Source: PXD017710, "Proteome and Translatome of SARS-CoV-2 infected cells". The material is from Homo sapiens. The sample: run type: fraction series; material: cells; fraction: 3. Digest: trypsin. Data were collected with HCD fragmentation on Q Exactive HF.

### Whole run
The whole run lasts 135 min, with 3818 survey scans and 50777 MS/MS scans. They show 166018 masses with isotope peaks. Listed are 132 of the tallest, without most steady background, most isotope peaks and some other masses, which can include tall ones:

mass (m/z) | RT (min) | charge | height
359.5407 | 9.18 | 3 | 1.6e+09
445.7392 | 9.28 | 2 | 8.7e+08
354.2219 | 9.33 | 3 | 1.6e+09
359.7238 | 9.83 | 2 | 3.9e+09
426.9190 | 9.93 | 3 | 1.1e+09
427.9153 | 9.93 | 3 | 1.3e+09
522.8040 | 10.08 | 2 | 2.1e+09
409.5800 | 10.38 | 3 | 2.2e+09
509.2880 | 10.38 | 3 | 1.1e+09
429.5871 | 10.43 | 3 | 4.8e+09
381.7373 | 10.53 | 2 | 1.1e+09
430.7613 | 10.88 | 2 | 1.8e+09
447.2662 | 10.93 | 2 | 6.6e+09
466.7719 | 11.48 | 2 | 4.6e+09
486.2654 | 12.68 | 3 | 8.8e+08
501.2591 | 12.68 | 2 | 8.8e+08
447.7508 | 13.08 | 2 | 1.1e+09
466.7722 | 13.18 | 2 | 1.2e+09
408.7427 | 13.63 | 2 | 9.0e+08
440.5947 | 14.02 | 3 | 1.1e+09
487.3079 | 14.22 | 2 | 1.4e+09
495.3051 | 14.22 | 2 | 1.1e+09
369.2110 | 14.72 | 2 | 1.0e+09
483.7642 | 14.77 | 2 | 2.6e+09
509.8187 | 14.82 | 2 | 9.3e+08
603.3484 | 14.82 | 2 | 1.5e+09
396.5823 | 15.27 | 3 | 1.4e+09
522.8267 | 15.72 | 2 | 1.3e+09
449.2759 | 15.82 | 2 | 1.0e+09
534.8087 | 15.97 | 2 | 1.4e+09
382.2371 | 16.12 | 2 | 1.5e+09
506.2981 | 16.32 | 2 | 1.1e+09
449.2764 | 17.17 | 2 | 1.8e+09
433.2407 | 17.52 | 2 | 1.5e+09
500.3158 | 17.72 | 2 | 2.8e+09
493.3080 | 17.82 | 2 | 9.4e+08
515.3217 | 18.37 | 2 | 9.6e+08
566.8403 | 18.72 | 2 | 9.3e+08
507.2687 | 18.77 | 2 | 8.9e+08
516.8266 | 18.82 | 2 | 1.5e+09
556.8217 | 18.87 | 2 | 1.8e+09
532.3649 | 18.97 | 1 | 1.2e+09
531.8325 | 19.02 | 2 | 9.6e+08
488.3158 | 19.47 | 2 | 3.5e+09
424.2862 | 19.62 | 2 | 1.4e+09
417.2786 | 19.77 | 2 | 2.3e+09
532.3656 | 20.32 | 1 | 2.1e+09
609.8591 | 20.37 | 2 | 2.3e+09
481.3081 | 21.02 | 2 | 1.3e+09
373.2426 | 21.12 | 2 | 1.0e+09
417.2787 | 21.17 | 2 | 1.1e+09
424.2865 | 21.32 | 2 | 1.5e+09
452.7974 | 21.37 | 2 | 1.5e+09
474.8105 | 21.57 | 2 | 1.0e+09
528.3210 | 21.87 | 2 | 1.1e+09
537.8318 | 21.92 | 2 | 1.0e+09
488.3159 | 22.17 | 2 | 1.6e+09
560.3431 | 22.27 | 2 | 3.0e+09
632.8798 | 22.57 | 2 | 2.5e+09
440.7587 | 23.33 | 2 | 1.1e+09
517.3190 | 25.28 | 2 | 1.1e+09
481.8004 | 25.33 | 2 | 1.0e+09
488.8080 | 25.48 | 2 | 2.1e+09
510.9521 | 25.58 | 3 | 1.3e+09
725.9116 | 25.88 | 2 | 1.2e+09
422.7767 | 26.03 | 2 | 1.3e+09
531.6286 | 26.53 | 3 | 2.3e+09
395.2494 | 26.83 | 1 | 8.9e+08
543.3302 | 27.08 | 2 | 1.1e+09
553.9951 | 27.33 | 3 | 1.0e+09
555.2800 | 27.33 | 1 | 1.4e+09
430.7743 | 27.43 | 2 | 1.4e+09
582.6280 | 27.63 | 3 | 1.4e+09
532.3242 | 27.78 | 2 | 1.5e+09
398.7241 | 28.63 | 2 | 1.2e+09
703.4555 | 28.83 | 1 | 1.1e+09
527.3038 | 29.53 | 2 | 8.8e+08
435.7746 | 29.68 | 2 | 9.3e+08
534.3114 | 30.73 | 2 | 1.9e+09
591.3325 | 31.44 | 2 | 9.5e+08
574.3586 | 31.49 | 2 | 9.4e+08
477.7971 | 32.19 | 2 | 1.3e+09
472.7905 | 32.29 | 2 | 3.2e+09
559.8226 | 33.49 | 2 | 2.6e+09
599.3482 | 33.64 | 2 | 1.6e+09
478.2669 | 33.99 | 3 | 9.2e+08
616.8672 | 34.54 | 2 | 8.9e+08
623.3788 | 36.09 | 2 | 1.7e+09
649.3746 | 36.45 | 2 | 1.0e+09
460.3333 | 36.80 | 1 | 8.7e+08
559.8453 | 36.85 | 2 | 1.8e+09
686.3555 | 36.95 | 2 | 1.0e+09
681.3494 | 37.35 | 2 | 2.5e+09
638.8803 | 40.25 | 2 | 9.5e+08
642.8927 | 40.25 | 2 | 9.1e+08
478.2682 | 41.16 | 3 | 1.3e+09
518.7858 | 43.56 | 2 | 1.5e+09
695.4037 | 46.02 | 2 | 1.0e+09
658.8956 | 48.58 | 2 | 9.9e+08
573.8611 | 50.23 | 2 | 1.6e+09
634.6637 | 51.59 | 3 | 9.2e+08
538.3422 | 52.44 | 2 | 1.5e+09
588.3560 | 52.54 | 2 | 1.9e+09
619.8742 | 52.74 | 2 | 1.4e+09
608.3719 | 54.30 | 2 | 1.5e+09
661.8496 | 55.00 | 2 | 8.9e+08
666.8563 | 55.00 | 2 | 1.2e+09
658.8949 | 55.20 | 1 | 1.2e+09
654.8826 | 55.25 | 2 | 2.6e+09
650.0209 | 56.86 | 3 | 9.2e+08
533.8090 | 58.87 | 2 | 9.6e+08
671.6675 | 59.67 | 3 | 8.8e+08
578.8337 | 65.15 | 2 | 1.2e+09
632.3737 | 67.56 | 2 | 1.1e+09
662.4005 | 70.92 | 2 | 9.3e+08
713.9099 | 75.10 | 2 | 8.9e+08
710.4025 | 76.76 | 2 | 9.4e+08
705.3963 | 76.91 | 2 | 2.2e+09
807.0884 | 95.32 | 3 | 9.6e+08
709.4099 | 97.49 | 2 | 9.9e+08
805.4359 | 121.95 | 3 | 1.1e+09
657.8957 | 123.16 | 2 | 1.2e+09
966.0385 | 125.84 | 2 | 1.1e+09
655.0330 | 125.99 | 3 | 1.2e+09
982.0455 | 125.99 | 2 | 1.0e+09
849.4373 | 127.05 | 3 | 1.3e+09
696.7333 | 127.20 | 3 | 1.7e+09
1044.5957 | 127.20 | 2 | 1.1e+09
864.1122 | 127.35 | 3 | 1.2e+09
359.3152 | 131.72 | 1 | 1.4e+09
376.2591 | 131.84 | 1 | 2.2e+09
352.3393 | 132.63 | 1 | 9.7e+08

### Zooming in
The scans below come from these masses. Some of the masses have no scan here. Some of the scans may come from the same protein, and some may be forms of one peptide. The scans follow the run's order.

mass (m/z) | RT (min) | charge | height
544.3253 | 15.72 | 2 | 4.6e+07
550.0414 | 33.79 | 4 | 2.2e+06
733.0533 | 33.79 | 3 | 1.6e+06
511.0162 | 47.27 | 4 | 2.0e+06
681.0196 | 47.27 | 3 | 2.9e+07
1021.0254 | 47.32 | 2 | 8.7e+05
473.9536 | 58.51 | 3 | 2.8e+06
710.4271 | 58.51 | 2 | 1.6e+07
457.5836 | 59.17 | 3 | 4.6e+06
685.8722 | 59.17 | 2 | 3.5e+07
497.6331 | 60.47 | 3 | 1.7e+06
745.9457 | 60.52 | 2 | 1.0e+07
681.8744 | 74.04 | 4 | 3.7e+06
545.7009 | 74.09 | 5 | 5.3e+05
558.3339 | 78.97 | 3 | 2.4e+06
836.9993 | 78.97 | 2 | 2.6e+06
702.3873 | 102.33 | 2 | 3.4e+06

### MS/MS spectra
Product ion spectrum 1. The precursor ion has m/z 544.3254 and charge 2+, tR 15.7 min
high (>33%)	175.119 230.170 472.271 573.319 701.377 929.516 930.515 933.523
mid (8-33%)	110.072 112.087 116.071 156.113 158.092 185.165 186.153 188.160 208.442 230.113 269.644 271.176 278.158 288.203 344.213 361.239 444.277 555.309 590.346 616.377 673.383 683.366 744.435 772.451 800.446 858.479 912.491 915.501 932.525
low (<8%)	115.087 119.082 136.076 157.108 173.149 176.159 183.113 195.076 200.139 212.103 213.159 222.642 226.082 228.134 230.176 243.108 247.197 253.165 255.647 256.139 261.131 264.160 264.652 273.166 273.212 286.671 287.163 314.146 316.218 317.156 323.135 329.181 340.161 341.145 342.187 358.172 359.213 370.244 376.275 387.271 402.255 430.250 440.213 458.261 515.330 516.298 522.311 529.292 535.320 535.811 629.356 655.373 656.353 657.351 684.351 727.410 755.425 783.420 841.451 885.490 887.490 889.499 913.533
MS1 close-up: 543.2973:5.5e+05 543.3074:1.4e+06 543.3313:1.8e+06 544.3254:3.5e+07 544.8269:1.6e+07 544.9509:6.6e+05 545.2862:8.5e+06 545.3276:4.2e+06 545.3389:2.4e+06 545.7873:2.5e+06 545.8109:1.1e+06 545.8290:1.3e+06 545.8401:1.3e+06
Matches: {"(tmt)-NQTQVLR": "99%"}
Ions assigned:
112.09: Imm-R-NH3
157.11: y1-H2O
158.09: y1-NH3
175.12: y1
185.17: VL-CO internal
200.14: QV-CO internal
212.10: QT-H2O internal
213.16: VL internal
228.13: QV internal
230.11: QT internal
230.17: whole tag
271.18: y2-NH3
288.20: y2
316.22: a1
329.18: TQV internal
340.16: QTQ-H2O internal
344.21: b1
358.17: QTQ internal
370.24: y3-NH3
387.27: y3
444.28: a2
472.27: b2
515.33: y4
535.32: p-H2O++
535.81: p-NH3++
555.31: b3-H2O
573.32: b3
616.38: y5
673.38: a4
683.37: b4-H2O
684.35: b4-NH3
701.38: b4
727.41: y6-NH3
744.44: y6
772.45: a5
783.42: b5-NH3
800.45: b5
913.53: b6

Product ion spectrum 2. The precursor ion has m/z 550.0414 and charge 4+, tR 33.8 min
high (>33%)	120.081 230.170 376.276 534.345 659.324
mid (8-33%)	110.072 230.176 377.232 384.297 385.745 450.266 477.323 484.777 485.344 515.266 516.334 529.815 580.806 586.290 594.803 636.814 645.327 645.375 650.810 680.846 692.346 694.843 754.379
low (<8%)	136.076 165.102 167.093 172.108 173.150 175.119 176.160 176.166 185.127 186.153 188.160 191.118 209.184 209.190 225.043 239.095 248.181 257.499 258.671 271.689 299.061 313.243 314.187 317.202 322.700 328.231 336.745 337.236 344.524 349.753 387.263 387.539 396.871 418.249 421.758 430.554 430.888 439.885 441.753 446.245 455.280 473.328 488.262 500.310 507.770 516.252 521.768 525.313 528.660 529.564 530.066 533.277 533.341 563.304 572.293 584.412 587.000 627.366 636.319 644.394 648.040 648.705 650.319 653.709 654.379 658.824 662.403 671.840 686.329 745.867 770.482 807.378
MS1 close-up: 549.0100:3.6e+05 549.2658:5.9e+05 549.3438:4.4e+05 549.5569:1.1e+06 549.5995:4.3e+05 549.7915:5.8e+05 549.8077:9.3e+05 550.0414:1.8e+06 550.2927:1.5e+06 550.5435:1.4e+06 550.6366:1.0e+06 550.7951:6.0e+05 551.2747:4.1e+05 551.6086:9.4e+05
Matches: {"(tmt)-RRLDEC(cam)EEAFQGTK(tmt)": "99%"}
Ions assigned:
120.08: Imm-F
230.17: whole tag
257.50: b4+++
258.67: y3-H2O++
271.69: b2++
322.70: y4-H2O++
328.23: b3++
376.28: y1
377.23: b4-NH3++
385.75: b4++
396.87: b7+++
439.89: b8+++
441.75: b5-NH3++
450.27: b5++
477.32: y2
516.33: y3-H2O
521.77: b6-NH3++
534.35: y3
586.29: b7-NH3++
594.80: b7++
644.39: y4-H2O
645.38: y4-NH3
650.32: b8-H2O++
650.81: b8-NH3++
659.32: b8++
662.40: y4
686.33: b9-NH3++
694.84: b9++
770.48: b4

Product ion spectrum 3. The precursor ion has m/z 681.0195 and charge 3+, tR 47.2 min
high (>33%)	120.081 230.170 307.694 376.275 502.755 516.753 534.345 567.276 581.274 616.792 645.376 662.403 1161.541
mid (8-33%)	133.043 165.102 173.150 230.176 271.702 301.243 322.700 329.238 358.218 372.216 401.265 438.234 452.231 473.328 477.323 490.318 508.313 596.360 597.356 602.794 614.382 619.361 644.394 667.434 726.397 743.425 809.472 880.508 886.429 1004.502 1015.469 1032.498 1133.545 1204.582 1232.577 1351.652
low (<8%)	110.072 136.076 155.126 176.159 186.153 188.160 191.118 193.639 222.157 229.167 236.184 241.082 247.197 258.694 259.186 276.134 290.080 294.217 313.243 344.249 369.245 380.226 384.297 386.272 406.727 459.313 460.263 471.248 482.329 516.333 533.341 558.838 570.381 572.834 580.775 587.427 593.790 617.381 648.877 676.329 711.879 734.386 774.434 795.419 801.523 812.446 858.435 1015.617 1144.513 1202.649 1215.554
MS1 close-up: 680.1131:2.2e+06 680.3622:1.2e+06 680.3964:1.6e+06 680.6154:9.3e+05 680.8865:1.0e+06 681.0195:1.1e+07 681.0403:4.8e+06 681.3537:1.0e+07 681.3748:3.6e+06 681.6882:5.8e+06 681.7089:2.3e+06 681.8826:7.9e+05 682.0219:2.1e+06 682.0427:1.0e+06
Against scan 2, the neutral mass is about 156.10 Da lighter. Recurring here: scan 2's y1, y2, y3 and y4. Moved by the same mass, divided by the ion's charge: that scan's b2++ to 193.64 (b1++ here), b4 to 614.38 (b3 here), b4++ to 307.69 (b3++ here), b5++ to 372.22 (b4++ here), b7++ to 516.75 (b6++ here).
Matches: {"(tmt)-RLDEC(cam)EEAFQGTK(tmt)": "99%"}
Ions assigned:
120.08: Imm-F
133.04: Imm-C(cam)
193.64: b1++
230.17: whole tag
276.13: FQ internal
290.08: EC(cam) internal
307.69: b3++
322.70: y4-H2O++
372.22: b4++
376.28: y1
386.27: b1
452.23: b5++
459.31: y2-H2O
477.32: y2
482.33: b2-NH3
516.33: y3-H2O
516.75: b6++
534.35: y3
581.27: b7++
597.36: b3-NH3
614.38: b3
616.79: b8++
644.39: y4-H2O
645.38: y4-NH3
662.40: y4
726.40: b4-NH3
743.43: b4
809.47: y5
880.51: y6
886.43: b5-NH3
1004.50: a6
1015.47: b6-NH3
1032.50: b6
1133.55: a7
1144.51: b7-NH3
1161.54: b7
1204.58: a8
1215.55: b8-NH3
1232.58: b8
Probable co-eluting peptide: (tmt)-K(tmt)VDVDEYDENK(tmt), charge 3, m/z 681.04; its peaks: y2 490.32, y3 619.36, y4 734.39, b3 801.52, b5 1015.62

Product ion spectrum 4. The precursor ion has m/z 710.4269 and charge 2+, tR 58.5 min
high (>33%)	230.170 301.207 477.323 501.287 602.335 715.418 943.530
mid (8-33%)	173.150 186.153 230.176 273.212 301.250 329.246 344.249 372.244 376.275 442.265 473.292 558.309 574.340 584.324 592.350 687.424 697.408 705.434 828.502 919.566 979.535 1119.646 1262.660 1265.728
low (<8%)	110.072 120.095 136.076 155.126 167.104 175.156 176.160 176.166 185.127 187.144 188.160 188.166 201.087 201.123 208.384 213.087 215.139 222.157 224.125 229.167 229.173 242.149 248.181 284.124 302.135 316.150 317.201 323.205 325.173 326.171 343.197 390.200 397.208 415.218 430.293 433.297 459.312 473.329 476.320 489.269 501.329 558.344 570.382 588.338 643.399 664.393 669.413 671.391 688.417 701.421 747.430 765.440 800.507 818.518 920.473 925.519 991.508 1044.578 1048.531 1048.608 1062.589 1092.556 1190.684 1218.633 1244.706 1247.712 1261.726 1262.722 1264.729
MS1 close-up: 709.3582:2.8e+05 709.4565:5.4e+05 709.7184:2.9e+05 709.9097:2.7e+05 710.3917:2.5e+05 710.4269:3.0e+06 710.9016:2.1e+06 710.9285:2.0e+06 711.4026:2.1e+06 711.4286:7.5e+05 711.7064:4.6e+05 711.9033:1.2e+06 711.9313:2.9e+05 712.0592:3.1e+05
Matches: {"(tmt)-AAETIIDTK(tmt)": "99%"}
Ions assigned:
187.14: TI-CO internal
201.09: AE internal
215.14: TI internal
230.17: whole tag
273.21: a1
284.12: AET-H2O internal
301.21: b1
302.14: AET internal
344.25: a2
372.24: b2
376.28: y1
415.22: AETI internal
459.31: y2-H2O
473.29: a3
477.32: y2
501.29: b3
574.34: y3-H2O
584.32: b4-H2O
592.35: y3
602.34: b4
687.42: y4-H2O
697.41: b5-H2O
701.42: p-H2O++
705.43: y4
715.42: b5
800.51: y5-H2O
818.52: y5
828.50: b6
919.57: y6
925.52: b7-H2O
943.53: b7
1044.58: b8
1048.61: y7
1119.65: y8

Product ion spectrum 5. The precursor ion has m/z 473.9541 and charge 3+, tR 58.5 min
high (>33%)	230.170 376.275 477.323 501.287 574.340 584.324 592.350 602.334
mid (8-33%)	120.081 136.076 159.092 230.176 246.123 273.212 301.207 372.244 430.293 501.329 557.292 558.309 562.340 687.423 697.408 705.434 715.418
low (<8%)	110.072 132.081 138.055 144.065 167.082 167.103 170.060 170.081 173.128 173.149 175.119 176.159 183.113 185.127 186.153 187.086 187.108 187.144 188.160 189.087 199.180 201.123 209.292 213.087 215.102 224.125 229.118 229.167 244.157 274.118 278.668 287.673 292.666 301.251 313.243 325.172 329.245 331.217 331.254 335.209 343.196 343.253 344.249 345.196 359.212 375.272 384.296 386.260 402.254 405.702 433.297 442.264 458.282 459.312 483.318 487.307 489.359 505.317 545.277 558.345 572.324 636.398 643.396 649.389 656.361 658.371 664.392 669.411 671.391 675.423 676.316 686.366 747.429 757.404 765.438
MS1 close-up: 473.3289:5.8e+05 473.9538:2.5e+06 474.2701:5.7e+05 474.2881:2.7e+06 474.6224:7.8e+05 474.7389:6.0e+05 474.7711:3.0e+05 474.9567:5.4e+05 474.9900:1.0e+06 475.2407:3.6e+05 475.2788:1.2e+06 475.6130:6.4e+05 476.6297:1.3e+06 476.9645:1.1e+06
The same neutral mass as scan 4, at another charge and at about the same time. The peaks in common include scan 4's b2, b3, b4, b5, y1, y2, y3 and y4.
Matches: {"(tmt)-AAETIIDTK(tmt)": "99%"}
Ions assigned:
201.12: ID-CO internal
229.12: ID internal
230.17: whole tag
273.21: a1
287.67: y3-H2O++
301.21: b1
344.25: a2
372.24: b2
376.28: y1
459.31: y2-H2O
477.32: y2
501.29: b3
574.34: y3-H2O
584.32: b4-H2O
592.35: y3
602.33: b4
687.42: y4-H2O
697.41: b5-H2O
705.43: y4
715.42: b5

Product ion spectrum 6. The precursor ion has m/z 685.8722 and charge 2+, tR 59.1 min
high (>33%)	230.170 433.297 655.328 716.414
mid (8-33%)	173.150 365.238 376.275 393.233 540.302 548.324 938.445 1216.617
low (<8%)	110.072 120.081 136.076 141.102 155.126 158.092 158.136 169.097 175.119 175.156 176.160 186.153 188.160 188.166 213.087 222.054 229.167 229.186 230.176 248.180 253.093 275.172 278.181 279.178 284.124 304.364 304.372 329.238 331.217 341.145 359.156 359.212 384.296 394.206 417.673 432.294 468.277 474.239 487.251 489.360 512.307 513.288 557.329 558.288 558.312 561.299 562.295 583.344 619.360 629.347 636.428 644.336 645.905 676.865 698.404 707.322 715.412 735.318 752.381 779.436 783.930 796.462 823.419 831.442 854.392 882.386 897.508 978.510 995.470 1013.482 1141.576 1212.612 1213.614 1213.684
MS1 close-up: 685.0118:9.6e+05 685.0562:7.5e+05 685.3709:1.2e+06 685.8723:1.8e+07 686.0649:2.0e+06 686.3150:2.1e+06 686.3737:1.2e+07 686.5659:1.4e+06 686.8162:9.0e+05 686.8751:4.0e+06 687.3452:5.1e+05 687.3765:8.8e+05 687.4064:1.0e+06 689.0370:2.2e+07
Matches: {"(tmt)-EDTC(cam)FLK(tmt)": "90%"}
Ions assigned:
120.08: Imm-F
230.17: whole tag
331.22: a1
359.21: b1
376.28: y1
474.24: b2
489.36: y2
636.43: y3
676.87: p-H2O++
707.32: a4
735.32: b4
779.44: y4-NH3
796.46: y4
854.39: a5
882.39: b5
897.51: y5
995.47: b6

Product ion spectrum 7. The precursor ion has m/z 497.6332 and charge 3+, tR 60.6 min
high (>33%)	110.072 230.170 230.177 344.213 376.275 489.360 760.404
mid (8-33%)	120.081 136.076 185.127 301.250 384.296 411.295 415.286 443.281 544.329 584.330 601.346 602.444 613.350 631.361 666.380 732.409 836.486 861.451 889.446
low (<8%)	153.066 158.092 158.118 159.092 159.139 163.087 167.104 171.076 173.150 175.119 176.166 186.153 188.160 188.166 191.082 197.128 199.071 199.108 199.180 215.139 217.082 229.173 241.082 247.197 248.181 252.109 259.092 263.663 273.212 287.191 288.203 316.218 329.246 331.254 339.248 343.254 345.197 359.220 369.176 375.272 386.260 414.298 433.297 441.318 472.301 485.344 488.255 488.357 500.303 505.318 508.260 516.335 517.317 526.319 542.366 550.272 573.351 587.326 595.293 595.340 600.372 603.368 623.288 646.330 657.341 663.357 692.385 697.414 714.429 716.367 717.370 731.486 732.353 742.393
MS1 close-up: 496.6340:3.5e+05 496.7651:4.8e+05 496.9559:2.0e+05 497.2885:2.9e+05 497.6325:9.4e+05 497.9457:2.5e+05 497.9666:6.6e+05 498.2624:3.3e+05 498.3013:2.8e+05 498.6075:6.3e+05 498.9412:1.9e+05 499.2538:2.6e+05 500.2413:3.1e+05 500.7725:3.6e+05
Matches: {"(tmt)-NVTSEEILK(tmt)": "99%"}
Ions assigned:
199.07: SE-H2O internal
217.08: SE internal
230.17: whole tag
241.08: EE-H2O internal
259.09: EE internal
316.22: a1
344.21: b1
376.28: y1
415.29: a2
443.28: b2
489.36: y2
516.34: a3
526.32: b3-H2O
544.33: b3
602.44: y3
603.37: a4
613.35: b4-H2O
631.36: b4
731.49: y4
732.41: a5
742.39: b5-H2O
760.40: b5
861.45: a6
889.45: b6

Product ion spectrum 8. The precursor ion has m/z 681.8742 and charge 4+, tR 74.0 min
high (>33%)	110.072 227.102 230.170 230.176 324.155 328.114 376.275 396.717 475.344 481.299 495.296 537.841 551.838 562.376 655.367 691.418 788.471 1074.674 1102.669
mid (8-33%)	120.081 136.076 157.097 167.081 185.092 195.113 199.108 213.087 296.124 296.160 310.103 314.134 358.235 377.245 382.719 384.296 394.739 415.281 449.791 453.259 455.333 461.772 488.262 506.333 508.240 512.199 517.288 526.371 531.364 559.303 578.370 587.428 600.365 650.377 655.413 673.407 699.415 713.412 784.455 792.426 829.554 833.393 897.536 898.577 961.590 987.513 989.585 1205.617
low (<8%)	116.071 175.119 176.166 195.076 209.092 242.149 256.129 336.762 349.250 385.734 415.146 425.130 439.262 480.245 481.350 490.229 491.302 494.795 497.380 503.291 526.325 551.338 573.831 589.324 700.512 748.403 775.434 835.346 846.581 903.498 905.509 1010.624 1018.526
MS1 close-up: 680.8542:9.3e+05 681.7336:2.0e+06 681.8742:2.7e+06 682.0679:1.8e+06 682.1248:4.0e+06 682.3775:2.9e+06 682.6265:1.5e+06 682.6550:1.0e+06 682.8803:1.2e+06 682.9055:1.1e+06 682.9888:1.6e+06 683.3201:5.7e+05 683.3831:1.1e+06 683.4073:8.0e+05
Matches: {"(tmt)-K(tmt)LEC(cam)LPPEPSPDDPESVK(tmt)": "99%"}
Ions assigned:
230.17: whole tag
296.12: EPS-H2O internal
314.13: EPS internal
324.16: PPE internal
328.11: PDD internal
376.28: y1
385.73: y5-H2O++
394.74: y5++
415.15: SPDD internal
415.28: b3++
475.34: y2
495.30: b4++
508.24: PPEPS internal
512.20: PSPDD internal
551.84: b5++
562.38: y3
587.43: b1
600.37: b6++
673.41: y4-H2O
691.42: y4
700.51: b2
713.41: b8++
788.47: y5
829.55: b3
903.50: y6
961.59: a4
989.59: b4
1018.53: y7
1074.67: a5
1102.67: b5

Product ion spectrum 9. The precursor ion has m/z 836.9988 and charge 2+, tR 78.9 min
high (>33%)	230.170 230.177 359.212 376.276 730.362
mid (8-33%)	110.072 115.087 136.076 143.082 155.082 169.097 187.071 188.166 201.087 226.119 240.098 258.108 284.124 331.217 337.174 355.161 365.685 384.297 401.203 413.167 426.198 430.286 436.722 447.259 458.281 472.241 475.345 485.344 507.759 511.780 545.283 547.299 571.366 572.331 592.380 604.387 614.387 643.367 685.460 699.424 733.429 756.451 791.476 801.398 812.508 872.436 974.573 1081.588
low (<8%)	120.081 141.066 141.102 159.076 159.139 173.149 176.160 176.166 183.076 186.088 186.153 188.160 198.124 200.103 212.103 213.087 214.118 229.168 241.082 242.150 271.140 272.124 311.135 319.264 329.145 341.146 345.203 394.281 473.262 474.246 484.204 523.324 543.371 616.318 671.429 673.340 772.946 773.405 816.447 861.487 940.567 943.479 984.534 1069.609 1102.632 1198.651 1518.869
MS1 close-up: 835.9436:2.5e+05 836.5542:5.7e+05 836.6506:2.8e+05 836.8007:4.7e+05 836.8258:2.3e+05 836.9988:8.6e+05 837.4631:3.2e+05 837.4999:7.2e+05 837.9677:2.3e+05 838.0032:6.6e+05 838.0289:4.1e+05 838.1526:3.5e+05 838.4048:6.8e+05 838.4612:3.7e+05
Matches: {"(tmt)-EVLQLQEEVK(tmt)": "99%"}
Ions assigned:
230.17: whole tag
331.22: a1
359.21: b1
376.28: y1
430.29: a2
458.28: b2
475.35: y2
543.37: a3
571.37: b3
604.39: y3
671.43: a4
699.42: b4
733.43: y4
812.51: b5
861.49: y5
940.57: b6
974.57: y6
1069.61: b7
1102.63: y7
1198.65: b8

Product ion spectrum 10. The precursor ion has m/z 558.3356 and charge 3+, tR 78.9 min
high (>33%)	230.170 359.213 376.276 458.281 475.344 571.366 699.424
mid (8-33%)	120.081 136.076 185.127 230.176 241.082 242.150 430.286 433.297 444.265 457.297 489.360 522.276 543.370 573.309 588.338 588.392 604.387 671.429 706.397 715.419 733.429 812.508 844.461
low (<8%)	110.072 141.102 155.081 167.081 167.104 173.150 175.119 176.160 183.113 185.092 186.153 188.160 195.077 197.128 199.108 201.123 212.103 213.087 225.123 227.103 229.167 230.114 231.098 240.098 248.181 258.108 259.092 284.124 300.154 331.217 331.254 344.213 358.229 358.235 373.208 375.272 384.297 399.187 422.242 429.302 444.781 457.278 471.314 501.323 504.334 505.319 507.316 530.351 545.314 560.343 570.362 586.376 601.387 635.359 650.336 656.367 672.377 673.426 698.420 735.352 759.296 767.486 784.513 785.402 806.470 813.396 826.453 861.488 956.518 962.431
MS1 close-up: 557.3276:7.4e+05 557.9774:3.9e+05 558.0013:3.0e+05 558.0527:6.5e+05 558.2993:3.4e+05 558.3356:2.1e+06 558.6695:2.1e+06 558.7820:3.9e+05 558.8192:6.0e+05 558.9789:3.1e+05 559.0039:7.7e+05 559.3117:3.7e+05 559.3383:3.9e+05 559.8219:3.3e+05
The same neutral mass as scan 9, at another charge and at about the same time. Shared peaks include scan 9's b3, b4, b5, y1, y2, y3, y4 and y5.
Matches: {"(tmt)-EVLQLQEEVK(tmt)": "99%"}
Ions assigned:
230.11: QE-CO internal
230.17: whole tag
231.10: EE-CO internal
240.10: QE-H2O internal
241.08: EE-H2O internal
242.15: LQ internal
258.11: QE internal
259.09: EE internal
331.22: a1
359.21: b1
376.28: y1
422.24: y5-H2O++
430.29: a2
458.28: b2
475.34: y2
543.37: a3
571.37: b3
586.38: y3-H2O
604.39: y3
671.43: a4
699.42: b4
715.42: y4-H2O
733.43: y4
784.51: a5
812.51: b5
844.46: y5-NH3
861.49: y5

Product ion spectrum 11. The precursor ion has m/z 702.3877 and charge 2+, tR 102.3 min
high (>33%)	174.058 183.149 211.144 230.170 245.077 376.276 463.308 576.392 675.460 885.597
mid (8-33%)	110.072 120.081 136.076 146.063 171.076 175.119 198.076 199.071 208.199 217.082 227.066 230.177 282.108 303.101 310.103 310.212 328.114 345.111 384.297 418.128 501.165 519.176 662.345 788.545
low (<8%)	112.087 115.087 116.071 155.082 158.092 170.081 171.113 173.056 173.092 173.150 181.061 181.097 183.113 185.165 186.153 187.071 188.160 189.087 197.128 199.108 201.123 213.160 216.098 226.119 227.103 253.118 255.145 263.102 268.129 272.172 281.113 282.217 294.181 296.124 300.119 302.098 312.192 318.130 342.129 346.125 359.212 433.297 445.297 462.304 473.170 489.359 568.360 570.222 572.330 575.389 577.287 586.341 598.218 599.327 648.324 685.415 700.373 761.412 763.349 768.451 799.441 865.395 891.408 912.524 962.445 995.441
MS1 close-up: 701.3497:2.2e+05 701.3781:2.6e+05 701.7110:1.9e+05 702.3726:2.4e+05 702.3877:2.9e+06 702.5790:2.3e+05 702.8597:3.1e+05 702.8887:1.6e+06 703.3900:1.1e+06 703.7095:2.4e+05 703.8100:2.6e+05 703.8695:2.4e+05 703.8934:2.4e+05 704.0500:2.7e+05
Matches: {"(ac)-MEDTPLVISK(tmt)": "99%"}
Ions assigned:
146.06: a1
174.06: b1
230.17: whole tag
294.18: TPL-H2O internal
303.10: b2
310.21: PLV internal
312.19: TPL internal
328.11: EDT-H2O internal
346.13: EDT internal
376.28: y1
418.13: b3
445.30: y2-H2O
463.31: y2
501.17: b4-H2O
519.18: b4
576.39: y3
598.22: b5-H2O
675.46: y4
788.55: y5
885.60: y6

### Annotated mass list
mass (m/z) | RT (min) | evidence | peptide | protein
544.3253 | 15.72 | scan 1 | (tmt)-NQTQVLR | FAF2
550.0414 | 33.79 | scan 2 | (tmt)-RRLDEC(cam)EEAFQGTK(tmt) | PSME3
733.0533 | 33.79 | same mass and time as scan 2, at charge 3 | (tmt)-RRLDEC(cam)EEAFQGTK(tmt) | PSME3
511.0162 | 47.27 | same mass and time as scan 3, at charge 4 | (tmt)-RLDEC(cam)EEAFQGTK(tmt) | PSME3
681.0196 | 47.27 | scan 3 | (tmt)-RLDEC(cam)EEAFQGTK(tmt) | PSME3
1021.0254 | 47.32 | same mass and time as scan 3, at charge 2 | (tmt)-RLDEC(cam)EEAFQGTK(tmt) | PSME3
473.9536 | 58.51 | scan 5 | (tmt)-AAETIIDTK(tmt) | POLR1E
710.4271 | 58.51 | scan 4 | (tmt)-AAETIIDTK(tmt) | POLR1E
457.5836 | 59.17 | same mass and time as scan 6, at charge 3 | (tmt)-EDTC(cam)FLK(tmt) | TAX1BP1
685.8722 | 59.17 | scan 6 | (tmt)-EDTC(cam)FLK(tmt) | TAX1BP1
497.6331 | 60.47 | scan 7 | (tmt)-NVTSEEILK(tmt) | POLR1E
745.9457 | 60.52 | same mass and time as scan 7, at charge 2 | (tmt)-NVTSEEILK(tmt) | POLR1E
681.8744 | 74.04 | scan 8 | (tmt)-K(tmt)LEC(cam)LPPEPSPDDPESVK(tmt) | FAF2
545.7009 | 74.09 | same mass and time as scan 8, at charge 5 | (tmt)-K(tmt)LEC(cam)LPPEPSPDDPESVK(tmt) | FAF2
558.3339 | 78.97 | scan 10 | (tmt)-EVLQLQEEVK(tmt) | MRPS26
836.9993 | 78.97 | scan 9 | (tmt)-EVLQLQEEVK(tmt) | MRPS26
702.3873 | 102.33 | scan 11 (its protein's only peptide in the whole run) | (ac)-MEDTPLVISK(tmt) | PSMG3 (rests on one peptide)

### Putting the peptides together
- Scans 1 and 8: 2 peptides of FAS-associated factor 2 (FAF2, Q96CS3). These scans cover residues 284-290 and 346-363 of its 445 residues.
- Scans 2 and 3: 2 peptides of Proteasome activator complex subunit 3 (PSME3, P61289). These scans cover residues 87-100 of its 254 residues.
- Scans 4, 5 and 7: 2 peptides of DNA-directed RNA polymerase I subunit RPA49 (POLR1E, Q9GZS1). These scans cover residues 171-179 and 237-245 of its 419 residues.